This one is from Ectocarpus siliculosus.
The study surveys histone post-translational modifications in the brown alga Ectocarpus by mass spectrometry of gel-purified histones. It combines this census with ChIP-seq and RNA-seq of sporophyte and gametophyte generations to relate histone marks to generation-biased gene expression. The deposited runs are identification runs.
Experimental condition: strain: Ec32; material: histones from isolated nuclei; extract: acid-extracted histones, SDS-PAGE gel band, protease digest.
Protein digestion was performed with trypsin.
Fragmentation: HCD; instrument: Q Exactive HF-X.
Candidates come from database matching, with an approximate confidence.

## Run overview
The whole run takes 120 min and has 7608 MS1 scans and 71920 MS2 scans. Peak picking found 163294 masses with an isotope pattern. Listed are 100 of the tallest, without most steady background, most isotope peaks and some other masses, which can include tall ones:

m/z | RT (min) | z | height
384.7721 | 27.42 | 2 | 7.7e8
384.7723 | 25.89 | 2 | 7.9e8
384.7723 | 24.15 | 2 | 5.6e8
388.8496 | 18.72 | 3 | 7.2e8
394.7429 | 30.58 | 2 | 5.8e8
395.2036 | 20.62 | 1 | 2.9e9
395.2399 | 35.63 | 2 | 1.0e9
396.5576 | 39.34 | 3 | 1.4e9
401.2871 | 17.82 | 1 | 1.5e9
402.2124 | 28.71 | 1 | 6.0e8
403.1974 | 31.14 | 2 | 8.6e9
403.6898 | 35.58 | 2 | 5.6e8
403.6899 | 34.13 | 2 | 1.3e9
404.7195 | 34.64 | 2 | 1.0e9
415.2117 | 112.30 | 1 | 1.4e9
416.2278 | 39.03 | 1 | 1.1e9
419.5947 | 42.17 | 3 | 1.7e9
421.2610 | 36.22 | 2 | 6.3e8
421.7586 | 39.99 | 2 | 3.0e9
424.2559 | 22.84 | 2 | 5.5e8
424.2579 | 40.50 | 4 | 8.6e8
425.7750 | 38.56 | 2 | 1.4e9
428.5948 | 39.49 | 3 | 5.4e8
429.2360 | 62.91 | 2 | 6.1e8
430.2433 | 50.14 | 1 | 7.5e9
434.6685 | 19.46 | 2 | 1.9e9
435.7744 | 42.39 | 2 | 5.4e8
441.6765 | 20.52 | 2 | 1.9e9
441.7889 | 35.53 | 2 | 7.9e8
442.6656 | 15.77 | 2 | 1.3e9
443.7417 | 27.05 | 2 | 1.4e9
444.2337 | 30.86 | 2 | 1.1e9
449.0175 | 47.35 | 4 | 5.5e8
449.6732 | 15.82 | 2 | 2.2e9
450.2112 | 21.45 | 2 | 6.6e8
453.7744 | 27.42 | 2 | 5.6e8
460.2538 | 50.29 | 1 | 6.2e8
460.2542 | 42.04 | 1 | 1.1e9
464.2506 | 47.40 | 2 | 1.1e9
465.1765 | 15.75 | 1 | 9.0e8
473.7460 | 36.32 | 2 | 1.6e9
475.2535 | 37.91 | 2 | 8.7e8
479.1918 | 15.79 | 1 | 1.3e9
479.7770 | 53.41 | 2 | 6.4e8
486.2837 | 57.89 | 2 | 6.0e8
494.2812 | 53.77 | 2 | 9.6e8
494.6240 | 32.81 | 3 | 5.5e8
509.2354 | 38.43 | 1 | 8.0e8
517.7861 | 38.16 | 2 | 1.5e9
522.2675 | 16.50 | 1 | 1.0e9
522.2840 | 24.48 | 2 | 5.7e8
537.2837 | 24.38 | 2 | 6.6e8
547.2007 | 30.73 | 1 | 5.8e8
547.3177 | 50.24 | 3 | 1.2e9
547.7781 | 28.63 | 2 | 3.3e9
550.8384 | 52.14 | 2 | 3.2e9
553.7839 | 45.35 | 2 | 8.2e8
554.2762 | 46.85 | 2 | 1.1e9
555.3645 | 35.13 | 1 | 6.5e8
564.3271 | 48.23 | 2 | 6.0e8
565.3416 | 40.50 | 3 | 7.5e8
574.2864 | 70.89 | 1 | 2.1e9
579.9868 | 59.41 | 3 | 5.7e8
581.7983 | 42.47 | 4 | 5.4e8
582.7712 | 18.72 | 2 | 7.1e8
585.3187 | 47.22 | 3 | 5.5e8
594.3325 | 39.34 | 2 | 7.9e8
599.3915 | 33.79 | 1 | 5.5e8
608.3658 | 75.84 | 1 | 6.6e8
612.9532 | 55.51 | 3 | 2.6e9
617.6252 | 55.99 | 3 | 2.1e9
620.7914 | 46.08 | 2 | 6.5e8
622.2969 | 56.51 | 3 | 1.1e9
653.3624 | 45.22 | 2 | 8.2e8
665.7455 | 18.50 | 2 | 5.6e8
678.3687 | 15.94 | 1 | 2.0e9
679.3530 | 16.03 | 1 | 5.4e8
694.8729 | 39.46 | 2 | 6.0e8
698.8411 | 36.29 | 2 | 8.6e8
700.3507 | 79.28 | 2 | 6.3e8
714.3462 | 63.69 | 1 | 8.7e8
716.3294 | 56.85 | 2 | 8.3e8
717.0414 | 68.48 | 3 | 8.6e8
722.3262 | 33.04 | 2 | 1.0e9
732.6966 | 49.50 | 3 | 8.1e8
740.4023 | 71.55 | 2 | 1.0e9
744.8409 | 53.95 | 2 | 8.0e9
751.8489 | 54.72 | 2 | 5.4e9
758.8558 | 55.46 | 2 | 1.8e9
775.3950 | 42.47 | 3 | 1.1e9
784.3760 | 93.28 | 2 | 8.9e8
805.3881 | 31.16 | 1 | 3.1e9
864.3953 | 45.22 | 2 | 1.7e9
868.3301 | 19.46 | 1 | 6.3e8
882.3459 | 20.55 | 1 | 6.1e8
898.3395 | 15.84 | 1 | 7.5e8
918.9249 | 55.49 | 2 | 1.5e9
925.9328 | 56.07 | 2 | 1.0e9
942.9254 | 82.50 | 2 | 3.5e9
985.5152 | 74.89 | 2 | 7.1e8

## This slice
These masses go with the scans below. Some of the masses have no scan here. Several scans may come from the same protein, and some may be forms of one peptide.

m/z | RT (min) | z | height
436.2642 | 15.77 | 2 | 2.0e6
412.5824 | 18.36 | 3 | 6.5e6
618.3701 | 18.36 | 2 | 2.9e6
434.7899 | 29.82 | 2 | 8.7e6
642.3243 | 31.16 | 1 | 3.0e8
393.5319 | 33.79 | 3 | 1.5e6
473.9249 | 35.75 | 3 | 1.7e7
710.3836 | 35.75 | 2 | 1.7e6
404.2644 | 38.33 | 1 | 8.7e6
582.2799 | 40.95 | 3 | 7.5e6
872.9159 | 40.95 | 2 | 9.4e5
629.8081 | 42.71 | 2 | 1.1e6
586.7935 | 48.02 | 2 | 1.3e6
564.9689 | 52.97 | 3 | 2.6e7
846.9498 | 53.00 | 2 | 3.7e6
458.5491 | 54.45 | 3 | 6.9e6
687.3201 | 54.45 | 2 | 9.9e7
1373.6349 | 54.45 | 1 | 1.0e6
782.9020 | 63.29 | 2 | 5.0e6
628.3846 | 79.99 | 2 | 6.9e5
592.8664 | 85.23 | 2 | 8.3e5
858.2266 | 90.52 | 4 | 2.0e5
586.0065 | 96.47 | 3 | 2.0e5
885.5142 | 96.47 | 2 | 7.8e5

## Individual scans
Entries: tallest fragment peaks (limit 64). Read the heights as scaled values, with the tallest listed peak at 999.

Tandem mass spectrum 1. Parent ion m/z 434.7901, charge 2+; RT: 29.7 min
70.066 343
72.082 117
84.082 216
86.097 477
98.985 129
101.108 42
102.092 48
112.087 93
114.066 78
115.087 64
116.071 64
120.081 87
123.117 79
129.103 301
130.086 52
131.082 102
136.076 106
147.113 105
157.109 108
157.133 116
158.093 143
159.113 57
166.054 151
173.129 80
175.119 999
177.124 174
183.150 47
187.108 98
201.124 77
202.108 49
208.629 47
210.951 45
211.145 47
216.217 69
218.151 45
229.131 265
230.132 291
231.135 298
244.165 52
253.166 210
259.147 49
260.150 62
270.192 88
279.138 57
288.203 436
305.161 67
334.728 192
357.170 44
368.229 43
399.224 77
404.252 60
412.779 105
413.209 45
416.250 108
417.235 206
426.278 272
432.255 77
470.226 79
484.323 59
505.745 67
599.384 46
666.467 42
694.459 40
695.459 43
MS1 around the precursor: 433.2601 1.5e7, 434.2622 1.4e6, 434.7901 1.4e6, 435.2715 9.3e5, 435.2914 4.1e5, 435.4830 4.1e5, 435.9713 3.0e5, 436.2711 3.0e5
Ions assigned:
| m/z | ion |
|---|---|
| 70.066 | imm(P) |
| 86.097 | imm(L/I) |
| 112.087 | imm(R-17) |
| 157.109 | y1-18 |
| 158.093 | y1-17 |
| 175.119 | y1 |
| 253.166 | b2-17 |
| 270.192 | b2 |
| 288.203 | y2 |
| 426.278 | precursor-17^2 |
| 484.323 | y4-18 |
| 599.384 | y5 |
| 666.467 | a6 |
| 694.459 | b6 |
Peptide call: RLPTLLR
P(correct): 35%
Competing matches: RLITPIR, probability 25%; something else, probability 40%
The fragments do not clearly separate these candidates.

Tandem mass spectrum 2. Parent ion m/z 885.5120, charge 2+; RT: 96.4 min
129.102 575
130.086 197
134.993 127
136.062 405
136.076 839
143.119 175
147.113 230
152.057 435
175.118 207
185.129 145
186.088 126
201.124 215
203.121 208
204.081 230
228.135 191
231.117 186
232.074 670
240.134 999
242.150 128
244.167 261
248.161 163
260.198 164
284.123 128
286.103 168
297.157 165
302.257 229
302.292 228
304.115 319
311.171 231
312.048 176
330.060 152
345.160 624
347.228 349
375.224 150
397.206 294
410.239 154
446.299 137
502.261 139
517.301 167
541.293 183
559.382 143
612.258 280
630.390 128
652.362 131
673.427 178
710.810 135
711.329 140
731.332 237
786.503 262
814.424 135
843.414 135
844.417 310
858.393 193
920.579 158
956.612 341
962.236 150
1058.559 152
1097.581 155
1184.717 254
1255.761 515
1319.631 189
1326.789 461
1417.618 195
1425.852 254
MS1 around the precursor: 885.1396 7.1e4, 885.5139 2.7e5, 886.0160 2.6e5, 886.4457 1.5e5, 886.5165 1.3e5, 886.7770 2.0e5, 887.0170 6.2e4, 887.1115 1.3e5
Ions assigned:
| m/z | ion |
|---|---|
| 129.102 | y1-18 |
| 130.086 | y1-17 |
| 147.113 | y1 |
| 204.081 | a2 |
| 232.074 | b2 |
| 242.150 | internal VAA |
| 248.161 | y2 |
| 345.160 | b3 |
| 347.228 | y3 |
| 446.299 | y4 |
| 559.382 | y5 |
| 673.427 | y6 |
| 786.503 | y7 |
| 814.424 | b8 |
| 956.612 | y9 |
| 1097.581 | b11 |
| 1184.717 | y11 |
| 1255.761 | y12 |
| 1326.789 | y13 |
| 1425.852 | y14 |
Peptide call: GC(+71.04)IVAADLAVLNLVVTK
P(correct): 75%
Competing matches: something else, probability 25%

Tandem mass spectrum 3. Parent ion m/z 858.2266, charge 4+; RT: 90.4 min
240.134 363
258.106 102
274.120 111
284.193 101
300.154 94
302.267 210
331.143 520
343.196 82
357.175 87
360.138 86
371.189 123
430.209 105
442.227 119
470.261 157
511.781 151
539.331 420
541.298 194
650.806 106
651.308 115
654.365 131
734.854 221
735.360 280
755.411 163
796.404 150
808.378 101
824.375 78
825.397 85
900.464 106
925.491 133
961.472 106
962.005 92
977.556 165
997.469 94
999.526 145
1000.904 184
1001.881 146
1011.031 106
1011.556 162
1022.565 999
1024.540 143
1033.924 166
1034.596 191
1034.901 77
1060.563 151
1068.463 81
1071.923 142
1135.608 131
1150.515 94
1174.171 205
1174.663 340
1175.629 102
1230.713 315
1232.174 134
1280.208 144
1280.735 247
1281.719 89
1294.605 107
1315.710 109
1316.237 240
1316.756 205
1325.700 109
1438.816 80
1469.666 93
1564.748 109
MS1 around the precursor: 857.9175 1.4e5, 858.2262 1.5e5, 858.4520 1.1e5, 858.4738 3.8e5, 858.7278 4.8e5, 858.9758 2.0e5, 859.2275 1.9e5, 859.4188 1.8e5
Ions assigned:
| m/z | ion |
|---|---|
| 331.143 | b3 |
| 430.209 | b4 |
| 511.781 | y10^2 |
| 539.331 | y5 |
| 654.365 | y6 |
| 755.411 | y7 |
| 1000.904 | y29^3 |
| 1022.565 | y10 |
| 1033.924 | y30^3 |
| 1174.171 | y22^2 |
| 1174.663 | y22^2 iso1 |
| 1230.713 | y23^2 |
| 1280.208 | y24^2 |
| 1281.719 | b25^2 |
Peptide call: GC(+57.02)IVAADLAVLNLVVTKKGEQDIPGLTDAPVPR
P(correct): 90%

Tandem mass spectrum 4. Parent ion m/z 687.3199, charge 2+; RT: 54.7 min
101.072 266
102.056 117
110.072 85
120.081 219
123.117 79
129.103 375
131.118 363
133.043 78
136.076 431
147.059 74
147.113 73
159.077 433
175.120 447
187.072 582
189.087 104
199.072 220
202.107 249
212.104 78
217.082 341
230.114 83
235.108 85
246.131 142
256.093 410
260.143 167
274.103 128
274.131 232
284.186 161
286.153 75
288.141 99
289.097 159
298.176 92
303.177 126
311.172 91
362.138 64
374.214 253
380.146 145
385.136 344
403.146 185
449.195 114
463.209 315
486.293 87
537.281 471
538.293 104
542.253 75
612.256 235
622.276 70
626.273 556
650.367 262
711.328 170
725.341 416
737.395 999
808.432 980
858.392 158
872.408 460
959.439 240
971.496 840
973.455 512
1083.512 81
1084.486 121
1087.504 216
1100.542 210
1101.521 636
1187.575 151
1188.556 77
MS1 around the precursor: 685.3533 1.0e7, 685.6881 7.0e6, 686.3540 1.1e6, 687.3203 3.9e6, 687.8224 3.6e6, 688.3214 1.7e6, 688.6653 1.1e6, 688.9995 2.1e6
Ions assigned:
| m/z | ion |
|---|---|
| 101.072 | imm(Q) |
| 102.056 | imm(E) |
| 136.076 | imm(Y) |
| 159.077 | a2 |
| 175.120 | y1 |
| 187.072 | b2 |
| 189.087 | internal SE-28 |
| 199.072 | internal SE-18 |
| 217.082 | internal SE |
| 235.108 | internal YA |
| 256.093 | b3-18 |
| 274.103 | b3 |
| 286.153 | y2-17 |
| 303.177 | y2 |
| 362.138 | internal SEY-18 |
| 374.214 | y3 |
| 380.146 | internal SEY |
| 385.136 | b4-18 |
| 403.146 | b4 |
| 537.281 | y4 |
| 542.253 | y9-17^2 |
| 650.367 | y5 |
| 737.395 | y6 |
| 808.432 | y7 |
| 971.496 | y8 |
| 1083.512 | y9-17 |
| 1100.542 | y9 |
| 1187.575 | y10 |
Peptide call: DASEYASLYAQR
P(correct): 99%

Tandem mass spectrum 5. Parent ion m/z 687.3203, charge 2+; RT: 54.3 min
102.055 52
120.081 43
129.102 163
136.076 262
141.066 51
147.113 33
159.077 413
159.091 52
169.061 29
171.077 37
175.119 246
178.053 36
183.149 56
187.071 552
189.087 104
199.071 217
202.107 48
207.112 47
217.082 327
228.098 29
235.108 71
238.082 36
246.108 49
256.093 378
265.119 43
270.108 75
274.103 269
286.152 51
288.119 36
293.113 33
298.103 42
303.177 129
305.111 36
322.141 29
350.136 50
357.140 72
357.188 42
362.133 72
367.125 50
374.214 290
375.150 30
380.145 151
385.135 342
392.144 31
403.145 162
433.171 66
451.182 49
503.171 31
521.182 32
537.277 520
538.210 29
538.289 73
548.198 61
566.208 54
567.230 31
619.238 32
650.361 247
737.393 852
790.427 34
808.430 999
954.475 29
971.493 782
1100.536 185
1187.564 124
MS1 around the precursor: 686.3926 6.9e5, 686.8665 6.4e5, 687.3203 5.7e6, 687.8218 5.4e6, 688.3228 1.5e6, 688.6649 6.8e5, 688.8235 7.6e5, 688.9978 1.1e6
The same precursor as scan 4 and at about the same time. Recurring here: that scan's y3, y4, y5, y6, y7, y8, y9 and y10.
Ions assigned:
| m/z | ion |
|---|---|
| 102.055 | imm(E) |
| 136.076 | imm(Y) |
| 159.077 | a2 |
| 169.061 | b2-18 |
| 175.119 | y1 |
| 187.071 | b2 |
| 189.087 | internal SE-28 |
| 199.071 | internal SE-18 |
| 207.112 | internal YA-28 |
| 217.082 | internal SE |
| 235.108 | internal YA |
| 246.108 | a3 |
| 256.093 | b3-18 |
| 265.119 | internal EY-28 |
| 270.108 | internal ASE-18 |
| 274.103 | b3 |
| 286.152 | y2-17 |
| 288.119 | internal ASE |
| 293.113 | internal EY |
| 303.177 | y2 |
| 322.141 | internal YAS |
| 357.188 | y3-17 |
| 362.133 | internal SEY-18 |
| 374.214 | y3 |
| 375.150 | a4 |
| 380.145 | internal SEY |
| 385.135 | b4-18 |
| 403.145 | b4 |
| 451.182 | internal ASEY |
| 537.277 | y4 |
| 538.210 | a5 |
| 548.198 | b5-18 |
| 566.208 | b5 |
| 619.238 | b6-18 |
| 650.361 | y5 |
| 737.393 | y6 |
| 790.427 | y7-18 |
| 808.430 | y7 |
| 954.475 | y8-17 |
| 971.493 | y8 |
| 1100.536 | y9 |
| 1187.564 | y10 |
Peptide call: DASEYASLYAQR
P(correct): 99%

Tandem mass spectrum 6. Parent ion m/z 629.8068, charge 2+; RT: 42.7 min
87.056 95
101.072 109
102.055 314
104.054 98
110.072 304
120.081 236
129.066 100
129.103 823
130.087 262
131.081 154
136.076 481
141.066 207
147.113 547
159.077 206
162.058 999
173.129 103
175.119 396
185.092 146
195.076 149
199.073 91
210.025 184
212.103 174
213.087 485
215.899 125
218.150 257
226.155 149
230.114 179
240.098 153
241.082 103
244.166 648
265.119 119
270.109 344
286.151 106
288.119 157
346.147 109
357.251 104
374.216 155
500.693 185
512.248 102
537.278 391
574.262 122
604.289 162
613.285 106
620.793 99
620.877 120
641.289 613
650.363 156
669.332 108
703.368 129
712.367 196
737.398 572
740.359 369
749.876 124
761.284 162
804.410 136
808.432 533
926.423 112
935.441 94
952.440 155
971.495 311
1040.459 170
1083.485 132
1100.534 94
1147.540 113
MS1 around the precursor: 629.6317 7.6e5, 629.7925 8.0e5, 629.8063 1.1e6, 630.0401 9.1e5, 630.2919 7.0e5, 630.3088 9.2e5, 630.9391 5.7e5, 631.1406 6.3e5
Against scan 4, the neutral mass is about 115.03 Da lighter. The peaks in common include scan 4's y1, y3, y4, y5, y6, y7, y8 and y9. Shifted by that mass: scan 4's b3 to 159.077 (b2 here), b4 to 288.119 (b3 here).
Ions assigned:
| m/z | ion |
|---|---|
| 101.072 | imm(Q) |
| 102.055 | imm(E) |
| 131.081 | a2 |
| 136.076 | imm(Y) |
| 141.066 | b2-18 |
| 159.077 | b2 |
| 175.119 | y1 |
| 270.109 | b3-18 |
| 286.151 | y2-17 |
| 288.119 | b3 |
| 374.216 | y3 |
| 537.278 | y4 |
| 650.363 | y5 |
| 737.398 | y6 |
| 808.432 | y7 |
| 971.495 | y8 |
| 1100.534 | y9 |
Peptide call: ASEYASLYAQR
P(correct): 99%

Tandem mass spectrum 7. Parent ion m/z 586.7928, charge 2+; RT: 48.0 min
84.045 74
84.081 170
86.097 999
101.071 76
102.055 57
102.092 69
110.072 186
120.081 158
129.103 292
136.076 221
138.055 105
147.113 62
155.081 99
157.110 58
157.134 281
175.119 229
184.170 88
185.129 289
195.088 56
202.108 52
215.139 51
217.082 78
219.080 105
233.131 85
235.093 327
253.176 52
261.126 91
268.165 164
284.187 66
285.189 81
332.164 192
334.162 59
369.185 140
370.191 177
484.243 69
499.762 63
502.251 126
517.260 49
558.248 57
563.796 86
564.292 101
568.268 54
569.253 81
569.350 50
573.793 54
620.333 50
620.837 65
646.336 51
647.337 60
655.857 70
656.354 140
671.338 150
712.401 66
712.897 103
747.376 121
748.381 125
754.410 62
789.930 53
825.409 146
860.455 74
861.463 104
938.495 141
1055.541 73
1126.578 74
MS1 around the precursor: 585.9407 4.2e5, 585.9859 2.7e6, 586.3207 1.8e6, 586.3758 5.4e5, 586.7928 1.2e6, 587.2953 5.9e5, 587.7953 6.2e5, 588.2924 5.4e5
Ions assigned:
| m/z | ion |
|---|---|
| 84.045 | imm(E-18) |
| 84.081 | imm(K-17) |
| 86.097 | imm(L/I) |
| 101.071 | imm(Q) |
| 102.055 | imm(E) |
| 217.082 | y2-18 |
| 235.093 | y2 |
| 268.165 | internal IPG |
| 484.243 | y5-18 |
| 502.251 | y5 |
| 558.248 | b5 |
| 671.338 | b6 |
| 825.409 | b8 |
| 938.495 | b9 |
Peptide call: KGEQDIPGLTD
P(correct): 70%
Competing matches: something else, probability 30%

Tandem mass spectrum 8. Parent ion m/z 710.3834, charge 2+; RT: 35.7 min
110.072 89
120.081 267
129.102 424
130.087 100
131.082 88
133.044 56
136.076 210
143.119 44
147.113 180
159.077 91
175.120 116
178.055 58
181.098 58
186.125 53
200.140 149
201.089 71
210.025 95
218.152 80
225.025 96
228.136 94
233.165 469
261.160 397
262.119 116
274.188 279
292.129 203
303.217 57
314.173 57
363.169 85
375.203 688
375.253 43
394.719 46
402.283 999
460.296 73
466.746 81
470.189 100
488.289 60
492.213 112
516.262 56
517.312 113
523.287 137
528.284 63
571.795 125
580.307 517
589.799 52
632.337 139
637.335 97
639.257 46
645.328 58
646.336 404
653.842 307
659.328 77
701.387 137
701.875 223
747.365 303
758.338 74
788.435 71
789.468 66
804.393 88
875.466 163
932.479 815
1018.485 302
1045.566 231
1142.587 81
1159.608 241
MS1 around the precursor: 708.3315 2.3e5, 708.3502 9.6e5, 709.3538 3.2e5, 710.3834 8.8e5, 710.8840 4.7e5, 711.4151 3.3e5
Ions assigned:
| m/z | ion |
|---|---|
| 120.081 | imm(F) |
| 129.102 | y1-18 |
| 130.087 | y1-17 |
| 147.113 | y1 |
| 186.125 | internal GK |
| 200.140 | internal NL-28 |
| 228.136 | internal NL |
| 233.165 | a2 |
| 261.160 | b2 |
| 262.119 | internal FN |
| 303.217 | y2 |
| 375.203 | b3 |
| 394.719 | b7^2 |
| 402.283 | y3 |
| 460.296 | a4 |
| 466.746 | y8^2 |
| 488.289 | b4 |
| 517.312 | y4 |
| 523.287 | y9^2 |
| 528.284 | b5-17 |
| 571.795 | y10-17^2 |
| 580.307 | y10^2 |
| 632.337 | y5 |
| 637.335 | b11^2 |
| 645.328 | y11-17^2 |
| 653.842 | y11^2 |
| 701.387 | precursor-18^2 |
| 701.875 | precursor-17^2 |
| 747.365 | y6 |
| 788.435 | b7 |
| 875.466 | y7 |
| 932.479 | y8 |
| 1018.485 | b9 |
| 1045.566 | y9 |
| 1142.587 | y10-17 |
| 1159.608 | y10 |
Peptide call: LFNLGKDDDVRK
P(correct): 99%

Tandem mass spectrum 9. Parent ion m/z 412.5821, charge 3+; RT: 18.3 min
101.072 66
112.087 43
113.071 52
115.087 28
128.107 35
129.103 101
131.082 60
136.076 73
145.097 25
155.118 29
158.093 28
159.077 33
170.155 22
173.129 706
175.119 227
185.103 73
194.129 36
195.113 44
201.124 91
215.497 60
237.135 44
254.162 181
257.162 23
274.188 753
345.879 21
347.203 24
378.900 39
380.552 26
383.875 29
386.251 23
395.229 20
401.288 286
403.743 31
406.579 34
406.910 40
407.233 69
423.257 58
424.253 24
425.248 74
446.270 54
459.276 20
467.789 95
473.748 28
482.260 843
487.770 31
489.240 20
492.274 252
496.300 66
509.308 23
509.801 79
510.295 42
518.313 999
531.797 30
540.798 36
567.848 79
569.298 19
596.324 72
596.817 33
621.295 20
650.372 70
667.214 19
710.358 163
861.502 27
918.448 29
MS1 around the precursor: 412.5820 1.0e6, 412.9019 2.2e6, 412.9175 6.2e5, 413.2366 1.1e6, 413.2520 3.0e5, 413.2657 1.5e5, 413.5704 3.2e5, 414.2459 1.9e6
Ions assigned:
| m/z | ion |
|---|---|
| 101.072 | imm(Q) |
| 112.087 | imm(R-17) |
| 158.093 | y1-17 |
| 173.129 | a2 |
| 175.119 | y1 |
| 201.124 | b2 |
| 345.879 | y8^3 |
| 378.900 | y9^3 |
| 386.251 | internal TKR |
| 395.229 | y6-17^2 |
| 403.743 | y6^2 |
| 406.579 | precursor-18^3 |
| 406.910 | precursor-17^3 |
| 459.276 | y7-17^2 |
| 467.789 | y7^2 |
| 509.308 | y8-18^2 |
| 509.801 | y8-17^2 |
| 518.313 | y8^2 |
| 567.848 | y9^2 |
| 650.372 | y5 |
Peptide call: TVTKRPHIQR
P(correct): 99%

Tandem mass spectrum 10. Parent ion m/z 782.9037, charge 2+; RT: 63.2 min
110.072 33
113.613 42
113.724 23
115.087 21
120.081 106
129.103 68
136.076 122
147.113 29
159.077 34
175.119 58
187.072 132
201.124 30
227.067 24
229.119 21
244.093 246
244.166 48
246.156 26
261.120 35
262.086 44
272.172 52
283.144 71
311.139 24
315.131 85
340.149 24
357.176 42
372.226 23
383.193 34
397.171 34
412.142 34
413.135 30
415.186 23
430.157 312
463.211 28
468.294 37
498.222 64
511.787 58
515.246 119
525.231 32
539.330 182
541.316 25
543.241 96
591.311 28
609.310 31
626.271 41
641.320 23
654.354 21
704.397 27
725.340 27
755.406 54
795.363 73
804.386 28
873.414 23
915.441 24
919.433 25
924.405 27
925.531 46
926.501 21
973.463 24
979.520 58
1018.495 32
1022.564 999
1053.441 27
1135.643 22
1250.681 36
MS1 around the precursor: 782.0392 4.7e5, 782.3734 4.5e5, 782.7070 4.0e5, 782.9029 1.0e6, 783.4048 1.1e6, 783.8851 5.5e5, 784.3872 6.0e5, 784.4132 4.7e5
Compared with scan 3, this peptide measures about 1865.08 Da lighter. Shared peaks include that scan's y5, y6, y7, y10 and y10^2.
Ions assigned:
| m/z | ion |
|---|---|
| 159.077 | a2 |
| 175.119 | y1 |
| 187.072 | b2 |
| 201.124 | internal DI-28 |
| 229.119 | internal DI |
| 244.093 | internal QD |
| 272.172 | y2 |
| 315.131 | b3 |
| 357.176 | internal QDI |
| 383.193 | internal DIPG |
| 413.135 | b4-17 |
| 430.157 | b4 |
| 468.294 | y4 |
| 511.787 | y10^2 |
| 515.246 | a5 |
| 525.231 | b5-18 |
| 539.330 | y5 |
| 543.241 | b5 |
| 654.354 | y6 |
| 755.406 | y7 |
| 1022.564 | y10 |
| 1135.643 | y11 |
| 1250.681 | y12 |
Peptide call: GEQDIPGLTDAPVPR
P(correct): 99%

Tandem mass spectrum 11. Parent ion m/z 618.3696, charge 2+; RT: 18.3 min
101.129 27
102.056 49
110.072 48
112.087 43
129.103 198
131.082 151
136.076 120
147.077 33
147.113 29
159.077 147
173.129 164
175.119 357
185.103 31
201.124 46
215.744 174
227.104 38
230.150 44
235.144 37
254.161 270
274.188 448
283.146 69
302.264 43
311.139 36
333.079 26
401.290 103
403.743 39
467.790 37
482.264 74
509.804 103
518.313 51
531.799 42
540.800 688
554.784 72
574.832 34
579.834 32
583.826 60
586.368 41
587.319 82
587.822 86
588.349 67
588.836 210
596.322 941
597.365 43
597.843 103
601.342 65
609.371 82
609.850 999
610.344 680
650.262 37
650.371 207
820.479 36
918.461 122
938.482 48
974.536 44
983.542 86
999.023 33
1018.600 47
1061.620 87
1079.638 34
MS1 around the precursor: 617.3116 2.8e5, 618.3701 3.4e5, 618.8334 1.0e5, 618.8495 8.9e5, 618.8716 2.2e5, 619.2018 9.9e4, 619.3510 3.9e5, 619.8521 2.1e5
Same neutral mass as scan 9, in a different charge state and at about the same time. The peaks in common include that scan's b2, y1, y5, y6^2, y7^2 and y8^2.
Ions assigned:
| m/z | ion |
|---|---|
| 110.072 | imm(H) |
| 112.087 | imm(R-17) |
| 173.129 | a2 |
| 175.119 | y1 |
| 201.124 | b2 |
| 403.743 | y6^2 |
| 467.790 | y7^2 |
| 509.804 | y8-17^2 |
| 518.313 | y8^2 |
| 586.368 | b5 |
| 609.371 | precursor-18^2 |
| 650.371 | y5 |
| 820.479 | b7 |
| 1018.600 | y8-17 |
| 1061.620 | b9 |
Peptide call: TVTKRPHIQR
P(correct): 99%

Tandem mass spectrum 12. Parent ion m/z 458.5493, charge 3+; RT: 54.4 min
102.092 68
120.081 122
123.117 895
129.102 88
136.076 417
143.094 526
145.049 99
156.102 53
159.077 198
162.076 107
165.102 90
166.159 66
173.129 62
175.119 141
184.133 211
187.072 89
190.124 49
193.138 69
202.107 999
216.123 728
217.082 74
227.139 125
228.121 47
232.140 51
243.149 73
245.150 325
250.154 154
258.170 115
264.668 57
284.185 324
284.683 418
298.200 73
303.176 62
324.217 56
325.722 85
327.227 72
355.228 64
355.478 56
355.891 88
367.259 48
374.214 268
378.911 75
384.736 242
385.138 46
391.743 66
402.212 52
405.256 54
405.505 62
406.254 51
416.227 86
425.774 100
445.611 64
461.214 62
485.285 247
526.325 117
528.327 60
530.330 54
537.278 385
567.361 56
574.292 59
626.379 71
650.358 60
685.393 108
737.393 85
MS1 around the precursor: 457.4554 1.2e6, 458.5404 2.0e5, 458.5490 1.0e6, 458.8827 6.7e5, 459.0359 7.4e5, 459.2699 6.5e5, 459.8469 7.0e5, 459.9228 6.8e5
The same neutral mass as scan 5, at another charge and at about the same time. Shared peaks include scan 5's b2, y1, y2, y3, y4, y5 and y6.
Ions assigned:
| m/z | ion |
|---|---|
| 136.076 | imm(Y) |
| 159.077 | a2 |
| 175.119 | y1 |
| 187.072 | b2 |
| 303.176 | y2 |
| 374.214 | y3 |
| 385.138 | b4-18 |
| 537.278 | y4 |
| 650.358 | y5 |
| 737.393 | y6 |
Peptide call: DASEYASLYAQR
P(correct): 99%

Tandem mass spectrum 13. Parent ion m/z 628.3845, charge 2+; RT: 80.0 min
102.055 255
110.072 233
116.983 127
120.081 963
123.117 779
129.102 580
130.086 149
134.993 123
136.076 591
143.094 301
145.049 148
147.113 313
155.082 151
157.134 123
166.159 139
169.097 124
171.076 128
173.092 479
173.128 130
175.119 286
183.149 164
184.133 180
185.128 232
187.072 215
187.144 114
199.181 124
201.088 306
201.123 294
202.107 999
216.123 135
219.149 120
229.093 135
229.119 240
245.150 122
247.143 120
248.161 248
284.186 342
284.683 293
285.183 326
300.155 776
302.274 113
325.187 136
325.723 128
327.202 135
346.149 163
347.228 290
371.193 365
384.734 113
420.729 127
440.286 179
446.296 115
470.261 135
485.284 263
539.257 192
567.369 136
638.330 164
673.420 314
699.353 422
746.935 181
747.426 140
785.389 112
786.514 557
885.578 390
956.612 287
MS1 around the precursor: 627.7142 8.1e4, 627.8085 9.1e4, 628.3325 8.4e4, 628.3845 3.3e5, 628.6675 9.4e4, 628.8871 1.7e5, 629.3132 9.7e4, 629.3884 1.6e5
Ions assigned:
| m/z | ion |
|---|---|
| 129.102 | y1-18 |
| 130.086 | y1-17 |
| 147.113 | y1 |
| 187.072 | b2 |
| 248.161 | y2 |
| 300.155 | b3 |
| 327.202 | internal VLN |
| 347.228 | y3 |
| 371.193 | b4 |
| 440.286 | internal VLNL |
| 446.296 | y4 |
| 470.261 | b5 |
| 673.420 | y6 |
| 786.514 | y7 |
| 885.578 | y8 |
| 956.612 | y9 |
Peptide call: ADLAVLNLVVTK
P(correct): 99%

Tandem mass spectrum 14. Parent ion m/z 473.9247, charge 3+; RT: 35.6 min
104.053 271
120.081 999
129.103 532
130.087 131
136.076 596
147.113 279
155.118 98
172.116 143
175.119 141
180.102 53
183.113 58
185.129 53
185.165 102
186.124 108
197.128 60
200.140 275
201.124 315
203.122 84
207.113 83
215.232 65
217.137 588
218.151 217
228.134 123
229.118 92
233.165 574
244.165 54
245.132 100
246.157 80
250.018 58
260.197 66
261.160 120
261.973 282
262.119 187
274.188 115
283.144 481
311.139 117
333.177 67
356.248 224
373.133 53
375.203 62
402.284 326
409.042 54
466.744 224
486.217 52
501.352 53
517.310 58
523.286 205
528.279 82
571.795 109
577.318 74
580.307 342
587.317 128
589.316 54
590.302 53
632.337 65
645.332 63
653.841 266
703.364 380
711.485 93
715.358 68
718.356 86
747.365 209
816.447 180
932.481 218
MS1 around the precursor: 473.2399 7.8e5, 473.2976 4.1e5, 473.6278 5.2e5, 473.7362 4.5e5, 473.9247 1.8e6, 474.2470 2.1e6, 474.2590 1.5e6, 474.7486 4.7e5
The same neutral mass as scan 8, at another charge and at about the same time. The peaks in common include scan 8's y4, y5, y6, y8, y8^2, y9^2, y10^2 and y11^2.
Ions assigned:
| m/z | ion |
|---|---|
| 120.081 | imm(F) |
| 129.103 | y1-18 |
| 130.087 | y1-17 |
| 147.113 | y1 |
| 233.165 | a2 |
| 261.160 | b2 |
| 375.203 | b3 |
| 402.284 | y3 |
| 466.744 | y8^2 |
| 517.310 | y4 |
| 523.286 | y9^2 |
| 528.279 | b5-17 |
| 571.795 | y10-17^2 |
| 580.307 | y10^2 |
| 632.337 | y5 |
| 645.332 | y11-17^2 |
| 653.841 | y11^2 |
| 747.365 | y6 |
| 932.481 | y8 |
Peptide call: LFNLGKDDDVRK
P(correct): 99%

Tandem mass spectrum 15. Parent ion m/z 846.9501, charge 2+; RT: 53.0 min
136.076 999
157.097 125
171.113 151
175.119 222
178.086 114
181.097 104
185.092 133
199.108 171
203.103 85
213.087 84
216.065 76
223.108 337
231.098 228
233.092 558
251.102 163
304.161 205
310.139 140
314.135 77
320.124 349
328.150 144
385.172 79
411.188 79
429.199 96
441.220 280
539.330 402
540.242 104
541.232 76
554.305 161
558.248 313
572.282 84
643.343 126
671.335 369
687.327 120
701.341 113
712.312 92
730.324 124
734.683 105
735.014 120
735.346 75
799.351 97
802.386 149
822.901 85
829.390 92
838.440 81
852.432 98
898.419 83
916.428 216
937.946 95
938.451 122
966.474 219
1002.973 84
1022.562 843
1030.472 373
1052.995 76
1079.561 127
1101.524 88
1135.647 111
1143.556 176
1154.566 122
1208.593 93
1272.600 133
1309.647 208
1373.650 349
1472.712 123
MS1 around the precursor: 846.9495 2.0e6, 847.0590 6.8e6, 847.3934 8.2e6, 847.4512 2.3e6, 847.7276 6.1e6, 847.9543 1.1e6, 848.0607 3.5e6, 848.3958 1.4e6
Relative to scan 10, this peptide measures about 128.09 Da heavier. Shared peaks include scan 10's y1, y5, y10 and y11. Shifted by that mass: that scan's b4 to 558.248 (b5 here), b5 to 671.335 (b6 here).
Ions assigned:
| m/z | ion |
|---|---|
| 175.119 | y1 |
| 385.172 | internal TDAP |
| 539.330 | y5 |
| 540.242 | b5-18 |
| 558.248 | b5 |
| 643.343 | a6 |
| 671.335 | b6 |
| 838.440 | precursor-17^2 |
| 1022.562 | y10 |
| 1135.647 | y11 |
| 1154.566 | b11 |
Peptide call: KGEQDIPGLTDAPVPR
P(correct): 90%
Another precursor seems to contribute: YSSPTETETAVTELNNTM(+15.99)LHER (3+), giving b2 251.102, y2 304.161, y3 441.220, y4 554.305, y5 701.341, y6 802.386, y7 916.428, y8 1030.472, y9 1143.556, y10 1272.600, y11 1373.650, y12 1472.712

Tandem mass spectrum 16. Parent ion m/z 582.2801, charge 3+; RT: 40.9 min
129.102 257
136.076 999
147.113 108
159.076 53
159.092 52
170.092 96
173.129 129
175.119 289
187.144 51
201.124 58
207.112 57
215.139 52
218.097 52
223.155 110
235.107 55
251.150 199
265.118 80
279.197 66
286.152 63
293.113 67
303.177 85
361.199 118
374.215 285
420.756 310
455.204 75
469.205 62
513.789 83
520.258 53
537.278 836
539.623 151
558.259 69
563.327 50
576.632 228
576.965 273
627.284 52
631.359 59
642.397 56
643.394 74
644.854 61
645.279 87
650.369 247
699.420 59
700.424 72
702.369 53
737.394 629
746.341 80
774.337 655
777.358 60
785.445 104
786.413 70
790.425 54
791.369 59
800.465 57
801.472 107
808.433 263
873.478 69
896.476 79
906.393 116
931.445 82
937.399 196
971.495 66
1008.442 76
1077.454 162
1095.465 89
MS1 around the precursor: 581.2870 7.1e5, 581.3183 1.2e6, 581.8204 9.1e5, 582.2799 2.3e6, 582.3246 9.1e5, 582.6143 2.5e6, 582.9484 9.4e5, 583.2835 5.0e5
Relative to scan 12, the neutral mass is about 371.19 Da heavier. The peaks in common include scan 12's y1, y2, y3, y4 and y6. Moved by the same mass: scan 12's b2 to 558.259 (b5 here).
Ions assigned:
| m/z | ion |
|---|---|
| 136.076 | imm(Y) |
| 159.076 | internal AS |
| 173.129 | internal SL-28 |
| 175.119 | y1 |
| 201.124 | internal SL |
| 207.112 | internal YA-28 |
| 235.107 | internal YA |
| 265.118 | internal EY-28 |
| 286.152 | y2-17 |
| 293.113 | internal EY |
| 303.177 | y2 |
| 374.215 | y3 |
| 469.205 | b8^2 |
| 537.278 | y4 |
| 558.259 | b5 |
| 627.284 | b6-18 |
| 737.394 | y6 |
| 746.341 | a7 |
| 774.337 | b7 |
| 790.425 | y7-18 |
| 808.433 | y7 |
| 937.399 | b8 |
| 971.495 | y8 |
| 1008.442 | b9 |
| 1077.454 | b10-18 |
| 1095.465 | b10 |
Peptide call: SQRDASEYASLYAQR
P(correct): 99%

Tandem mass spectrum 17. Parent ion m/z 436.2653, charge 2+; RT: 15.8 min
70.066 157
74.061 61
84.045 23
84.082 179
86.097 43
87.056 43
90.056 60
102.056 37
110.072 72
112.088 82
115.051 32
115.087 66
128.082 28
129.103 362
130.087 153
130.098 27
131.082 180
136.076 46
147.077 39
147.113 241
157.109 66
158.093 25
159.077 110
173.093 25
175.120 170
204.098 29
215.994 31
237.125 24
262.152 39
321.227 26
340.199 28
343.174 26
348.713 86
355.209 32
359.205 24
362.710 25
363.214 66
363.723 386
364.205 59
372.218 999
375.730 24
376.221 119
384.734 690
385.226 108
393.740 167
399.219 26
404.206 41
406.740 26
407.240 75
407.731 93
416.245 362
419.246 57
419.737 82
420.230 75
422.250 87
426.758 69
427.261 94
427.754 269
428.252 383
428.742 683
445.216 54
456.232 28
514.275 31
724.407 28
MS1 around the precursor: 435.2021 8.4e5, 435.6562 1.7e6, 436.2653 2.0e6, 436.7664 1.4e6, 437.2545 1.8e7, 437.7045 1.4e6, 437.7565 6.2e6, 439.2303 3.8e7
Ions assigned: no assignments
Peptide call: unknown

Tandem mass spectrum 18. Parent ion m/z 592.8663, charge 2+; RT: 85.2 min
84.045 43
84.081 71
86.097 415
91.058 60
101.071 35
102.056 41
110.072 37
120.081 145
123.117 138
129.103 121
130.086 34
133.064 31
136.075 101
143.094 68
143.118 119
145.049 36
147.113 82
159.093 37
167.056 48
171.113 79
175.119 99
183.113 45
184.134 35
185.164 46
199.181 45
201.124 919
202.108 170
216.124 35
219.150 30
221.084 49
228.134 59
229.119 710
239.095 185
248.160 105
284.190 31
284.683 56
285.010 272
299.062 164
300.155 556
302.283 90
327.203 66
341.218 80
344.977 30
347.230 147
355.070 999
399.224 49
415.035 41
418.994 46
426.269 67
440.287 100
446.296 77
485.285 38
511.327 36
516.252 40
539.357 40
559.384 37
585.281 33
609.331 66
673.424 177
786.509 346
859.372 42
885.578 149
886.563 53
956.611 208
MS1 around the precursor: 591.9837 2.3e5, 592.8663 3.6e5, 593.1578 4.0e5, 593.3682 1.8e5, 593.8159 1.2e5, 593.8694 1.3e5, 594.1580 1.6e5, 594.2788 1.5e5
Compared with scan 13, this peptide measures about 71.04 Da lighter. Shared peaks include that scan's y1, y2, y3, y4, y6, y7, y8 and y9. Moved by the same mass: that scan's b3 to 229.119 (b2 here), b4 to 300.155 (b3 here), b5 to 399.224 (b4 here).
Ions assigned:
| m/z | ion |
|---|---|
| 84.081 | imm(K-17) |
| 86.097 | imm(L/I) |
| 129.103 | y1-18 |
| 130.086 | y1-17 |
| 143.118 | internal AV-28 |
| 147.113 | y1 |
| 171.113 | internal AV |
| 201.124 | a2 |
| 228.134 | internal LN |
| 229.119 | b2 |
| 248.160 | y2 |
| 300.155 | b3 |
| 327.203 | internal VLN |
| 341.218 | internal LNL |
| 347.230 | y3 |
| 399.224 | b4 |
| 426.269 | internal NLVV |
| 440.287 | internal VLNL |
| 446.296 | y4 |
| 559.384 | y5 |
| 609.331 | b6-17 |
| 673.424 | y6 |
| 786.509 | y7 |
| 885.578 | y8 |
| 956.611 | y9 |
Peptide call: DLAVLNLVVTK
P(correct): 99%

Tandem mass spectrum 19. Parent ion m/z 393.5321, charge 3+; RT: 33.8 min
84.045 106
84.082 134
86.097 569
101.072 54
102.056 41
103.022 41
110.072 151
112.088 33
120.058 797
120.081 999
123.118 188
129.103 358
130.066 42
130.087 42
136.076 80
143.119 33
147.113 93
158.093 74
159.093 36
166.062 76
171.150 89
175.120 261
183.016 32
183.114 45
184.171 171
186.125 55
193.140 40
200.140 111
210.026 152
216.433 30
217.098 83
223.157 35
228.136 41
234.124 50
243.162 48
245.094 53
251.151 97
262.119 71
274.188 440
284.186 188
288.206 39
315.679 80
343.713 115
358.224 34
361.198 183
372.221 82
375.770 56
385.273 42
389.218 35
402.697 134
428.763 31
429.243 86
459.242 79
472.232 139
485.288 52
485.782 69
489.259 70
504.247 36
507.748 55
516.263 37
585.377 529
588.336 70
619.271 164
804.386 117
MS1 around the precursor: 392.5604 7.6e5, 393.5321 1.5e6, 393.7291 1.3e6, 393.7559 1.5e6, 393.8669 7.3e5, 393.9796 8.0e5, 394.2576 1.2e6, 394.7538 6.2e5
Ions assigned:
| m/z | ion |
|---|---|
| 84.082 | imm(K-17) |
| 86.097 | imm(L/I) |
| 112.088 | imm(R-17) |
| 120.081 | imm(F) |
| 158.093 | y1-17 |
| 175.120 | y1 |
| 234.124 | a2 |
| 245.094 | b2-17 |
| 262.119 | b2 |
| 274.188 | y2 |
| 389.218 | y3 |
| 402.697 | y7^2 |
| 459.242 | y8^2 |
| 504.247 | y4 |
| 507.748 | y9-17^2 |
| 516.263 | y9^2 |
| 619.271 | y5 |
| 804.386 | y7 |
Peptide call: FNLGKDDDVR
P(correct): 99%

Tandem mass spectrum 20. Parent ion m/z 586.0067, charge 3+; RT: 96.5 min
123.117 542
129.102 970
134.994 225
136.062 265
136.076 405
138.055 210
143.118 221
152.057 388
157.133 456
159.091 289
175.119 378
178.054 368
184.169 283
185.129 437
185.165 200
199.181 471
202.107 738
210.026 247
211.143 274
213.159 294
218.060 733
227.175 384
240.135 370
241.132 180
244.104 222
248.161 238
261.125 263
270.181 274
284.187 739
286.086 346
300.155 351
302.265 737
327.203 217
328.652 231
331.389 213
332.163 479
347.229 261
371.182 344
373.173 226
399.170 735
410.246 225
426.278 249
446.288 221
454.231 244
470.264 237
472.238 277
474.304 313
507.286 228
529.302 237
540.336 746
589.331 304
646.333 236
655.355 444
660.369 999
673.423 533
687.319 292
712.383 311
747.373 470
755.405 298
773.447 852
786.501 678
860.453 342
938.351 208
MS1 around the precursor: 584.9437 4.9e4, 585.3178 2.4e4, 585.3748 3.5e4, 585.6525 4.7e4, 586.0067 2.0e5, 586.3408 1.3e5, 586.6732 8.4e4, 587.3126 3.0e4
Compared with scan 13, the neutral mass is about 500.24 Da heavier. Shared peaks include that scan's y2, y3, y4, y6 and y7. Moved by the same mass: that scan's b2 to 687.319 (b7 here).
Ions assigned:
| m/z | ion |
|---|---|
| 129.102 | y1-18 |
| 218.060 | b2 |
| 248.161 | y2 |
| 347.229 | y3 |
| 446.288 | y4 |
| 673.423 | y6 |
| 687.319 | b7 |
| 786.501 | y7 |
Peptide call: GC(+57.02)IVAADLAVLNLVVTK
P(correct): 90%

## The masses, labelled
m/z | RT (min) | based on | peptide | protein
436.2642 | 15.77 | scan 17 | not assigned | -
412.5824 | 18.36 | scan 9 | TVTKRPHIQR | 40S ribosomal protein S6 (D7G827)
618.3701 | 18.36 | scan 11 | TVTKRPHIQR | 40S ribosomal protein S6 (D7G827)
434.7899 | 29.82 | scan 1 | RLPTLLR (only a guess) | Uncharacterized protein (D8LGR6), if the peptide is right
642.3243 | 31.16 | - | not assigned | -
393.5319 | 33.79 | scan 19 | FNLGKDDDVR | 40S ribosomal protein S6 (D7G827)
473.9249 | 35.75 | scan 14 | LFNLGKDDDVRK | 40S ribosomal protein S6 (D7G827)
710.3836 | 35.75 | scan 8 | LFNLGKDDDVRK | 40S ribosomal protein S6 (D7G827)
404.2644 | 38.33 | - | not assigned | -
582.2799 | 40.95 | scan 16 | SQRDASEYASLYAQR | 40S ribosomal protein S6 (D7G827)
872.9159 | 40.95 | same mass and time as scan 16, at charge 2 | SQRDASEYASLYAQR | 40S ribosomal protein S6 (D7G827)
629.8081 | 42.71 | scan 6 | ASEYASLYAQR | 40S ribosomal protein S6 (D7G827)
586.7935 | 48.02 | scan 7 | KGEQDIPGLTD (uncertain) | 40S ribosomal protein S6 (D7G827), if the peptide is right
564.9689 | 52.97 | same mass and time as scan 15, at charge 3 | KGEQDIPGLTDAPVPR | 40S ribosomal protein S6 (D7G827)
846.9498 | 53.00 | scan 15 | KGEQDIPGLTDAPVPR | 40S ribosomal protein S6 (D7G827)
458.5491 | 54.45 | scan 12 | DASEYASLYAQR | 40S ribosomal protein S6 (D7G827)
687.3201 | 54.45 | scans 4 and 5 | DASEYASLYAQR | 40S ribosomal protein S6 (D7G827)
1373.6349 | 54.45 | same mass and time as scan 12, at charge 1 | DASEYASLYAQR | 40S ribosomal protein S6 (D7G827)
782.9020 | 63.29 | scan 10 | GEQDIPGLTDAPVPR | 40S ribosomal protein S6 (D7G827)
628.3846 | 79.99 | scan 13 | ADLAVLNLVVTK | 40S ribosomal protein S6 (D7G827)
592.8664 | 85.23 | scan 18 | DLAVLNLVVTK | 40S ribosomal protein S6 (D7G827)
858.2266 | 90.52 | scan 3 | GC(+57.02)IVAADLAVLNLVVTKKGEQDIPGLTDAPVPR | 40S ribosomal protein S6 (D7G827)
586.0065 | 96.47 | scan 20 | GC(+57.02)IVAADLAVLNLVVTK | 40S ribosomal protein S6 (D7G827)
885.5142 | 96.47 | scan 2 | GC(+71.04)IVAADLAVLNLVVTK (uncertain) | 40S ribosomal protein S6 (D7G827), if the peptide is right

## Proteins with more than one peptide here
- Scans 3, 4, 5, 6, 8, 9, 10, 11, 12, 13, 14, 15, 16, 18, 19 and 20: 12 peptides of 40S ribosomal protein S6 (Esi_0861_0003, D7G827). These scans cover residues 99-131, 144-155, 168-177 and 201-215 of its 242 residues. Scans 2 and 7 may belong here too.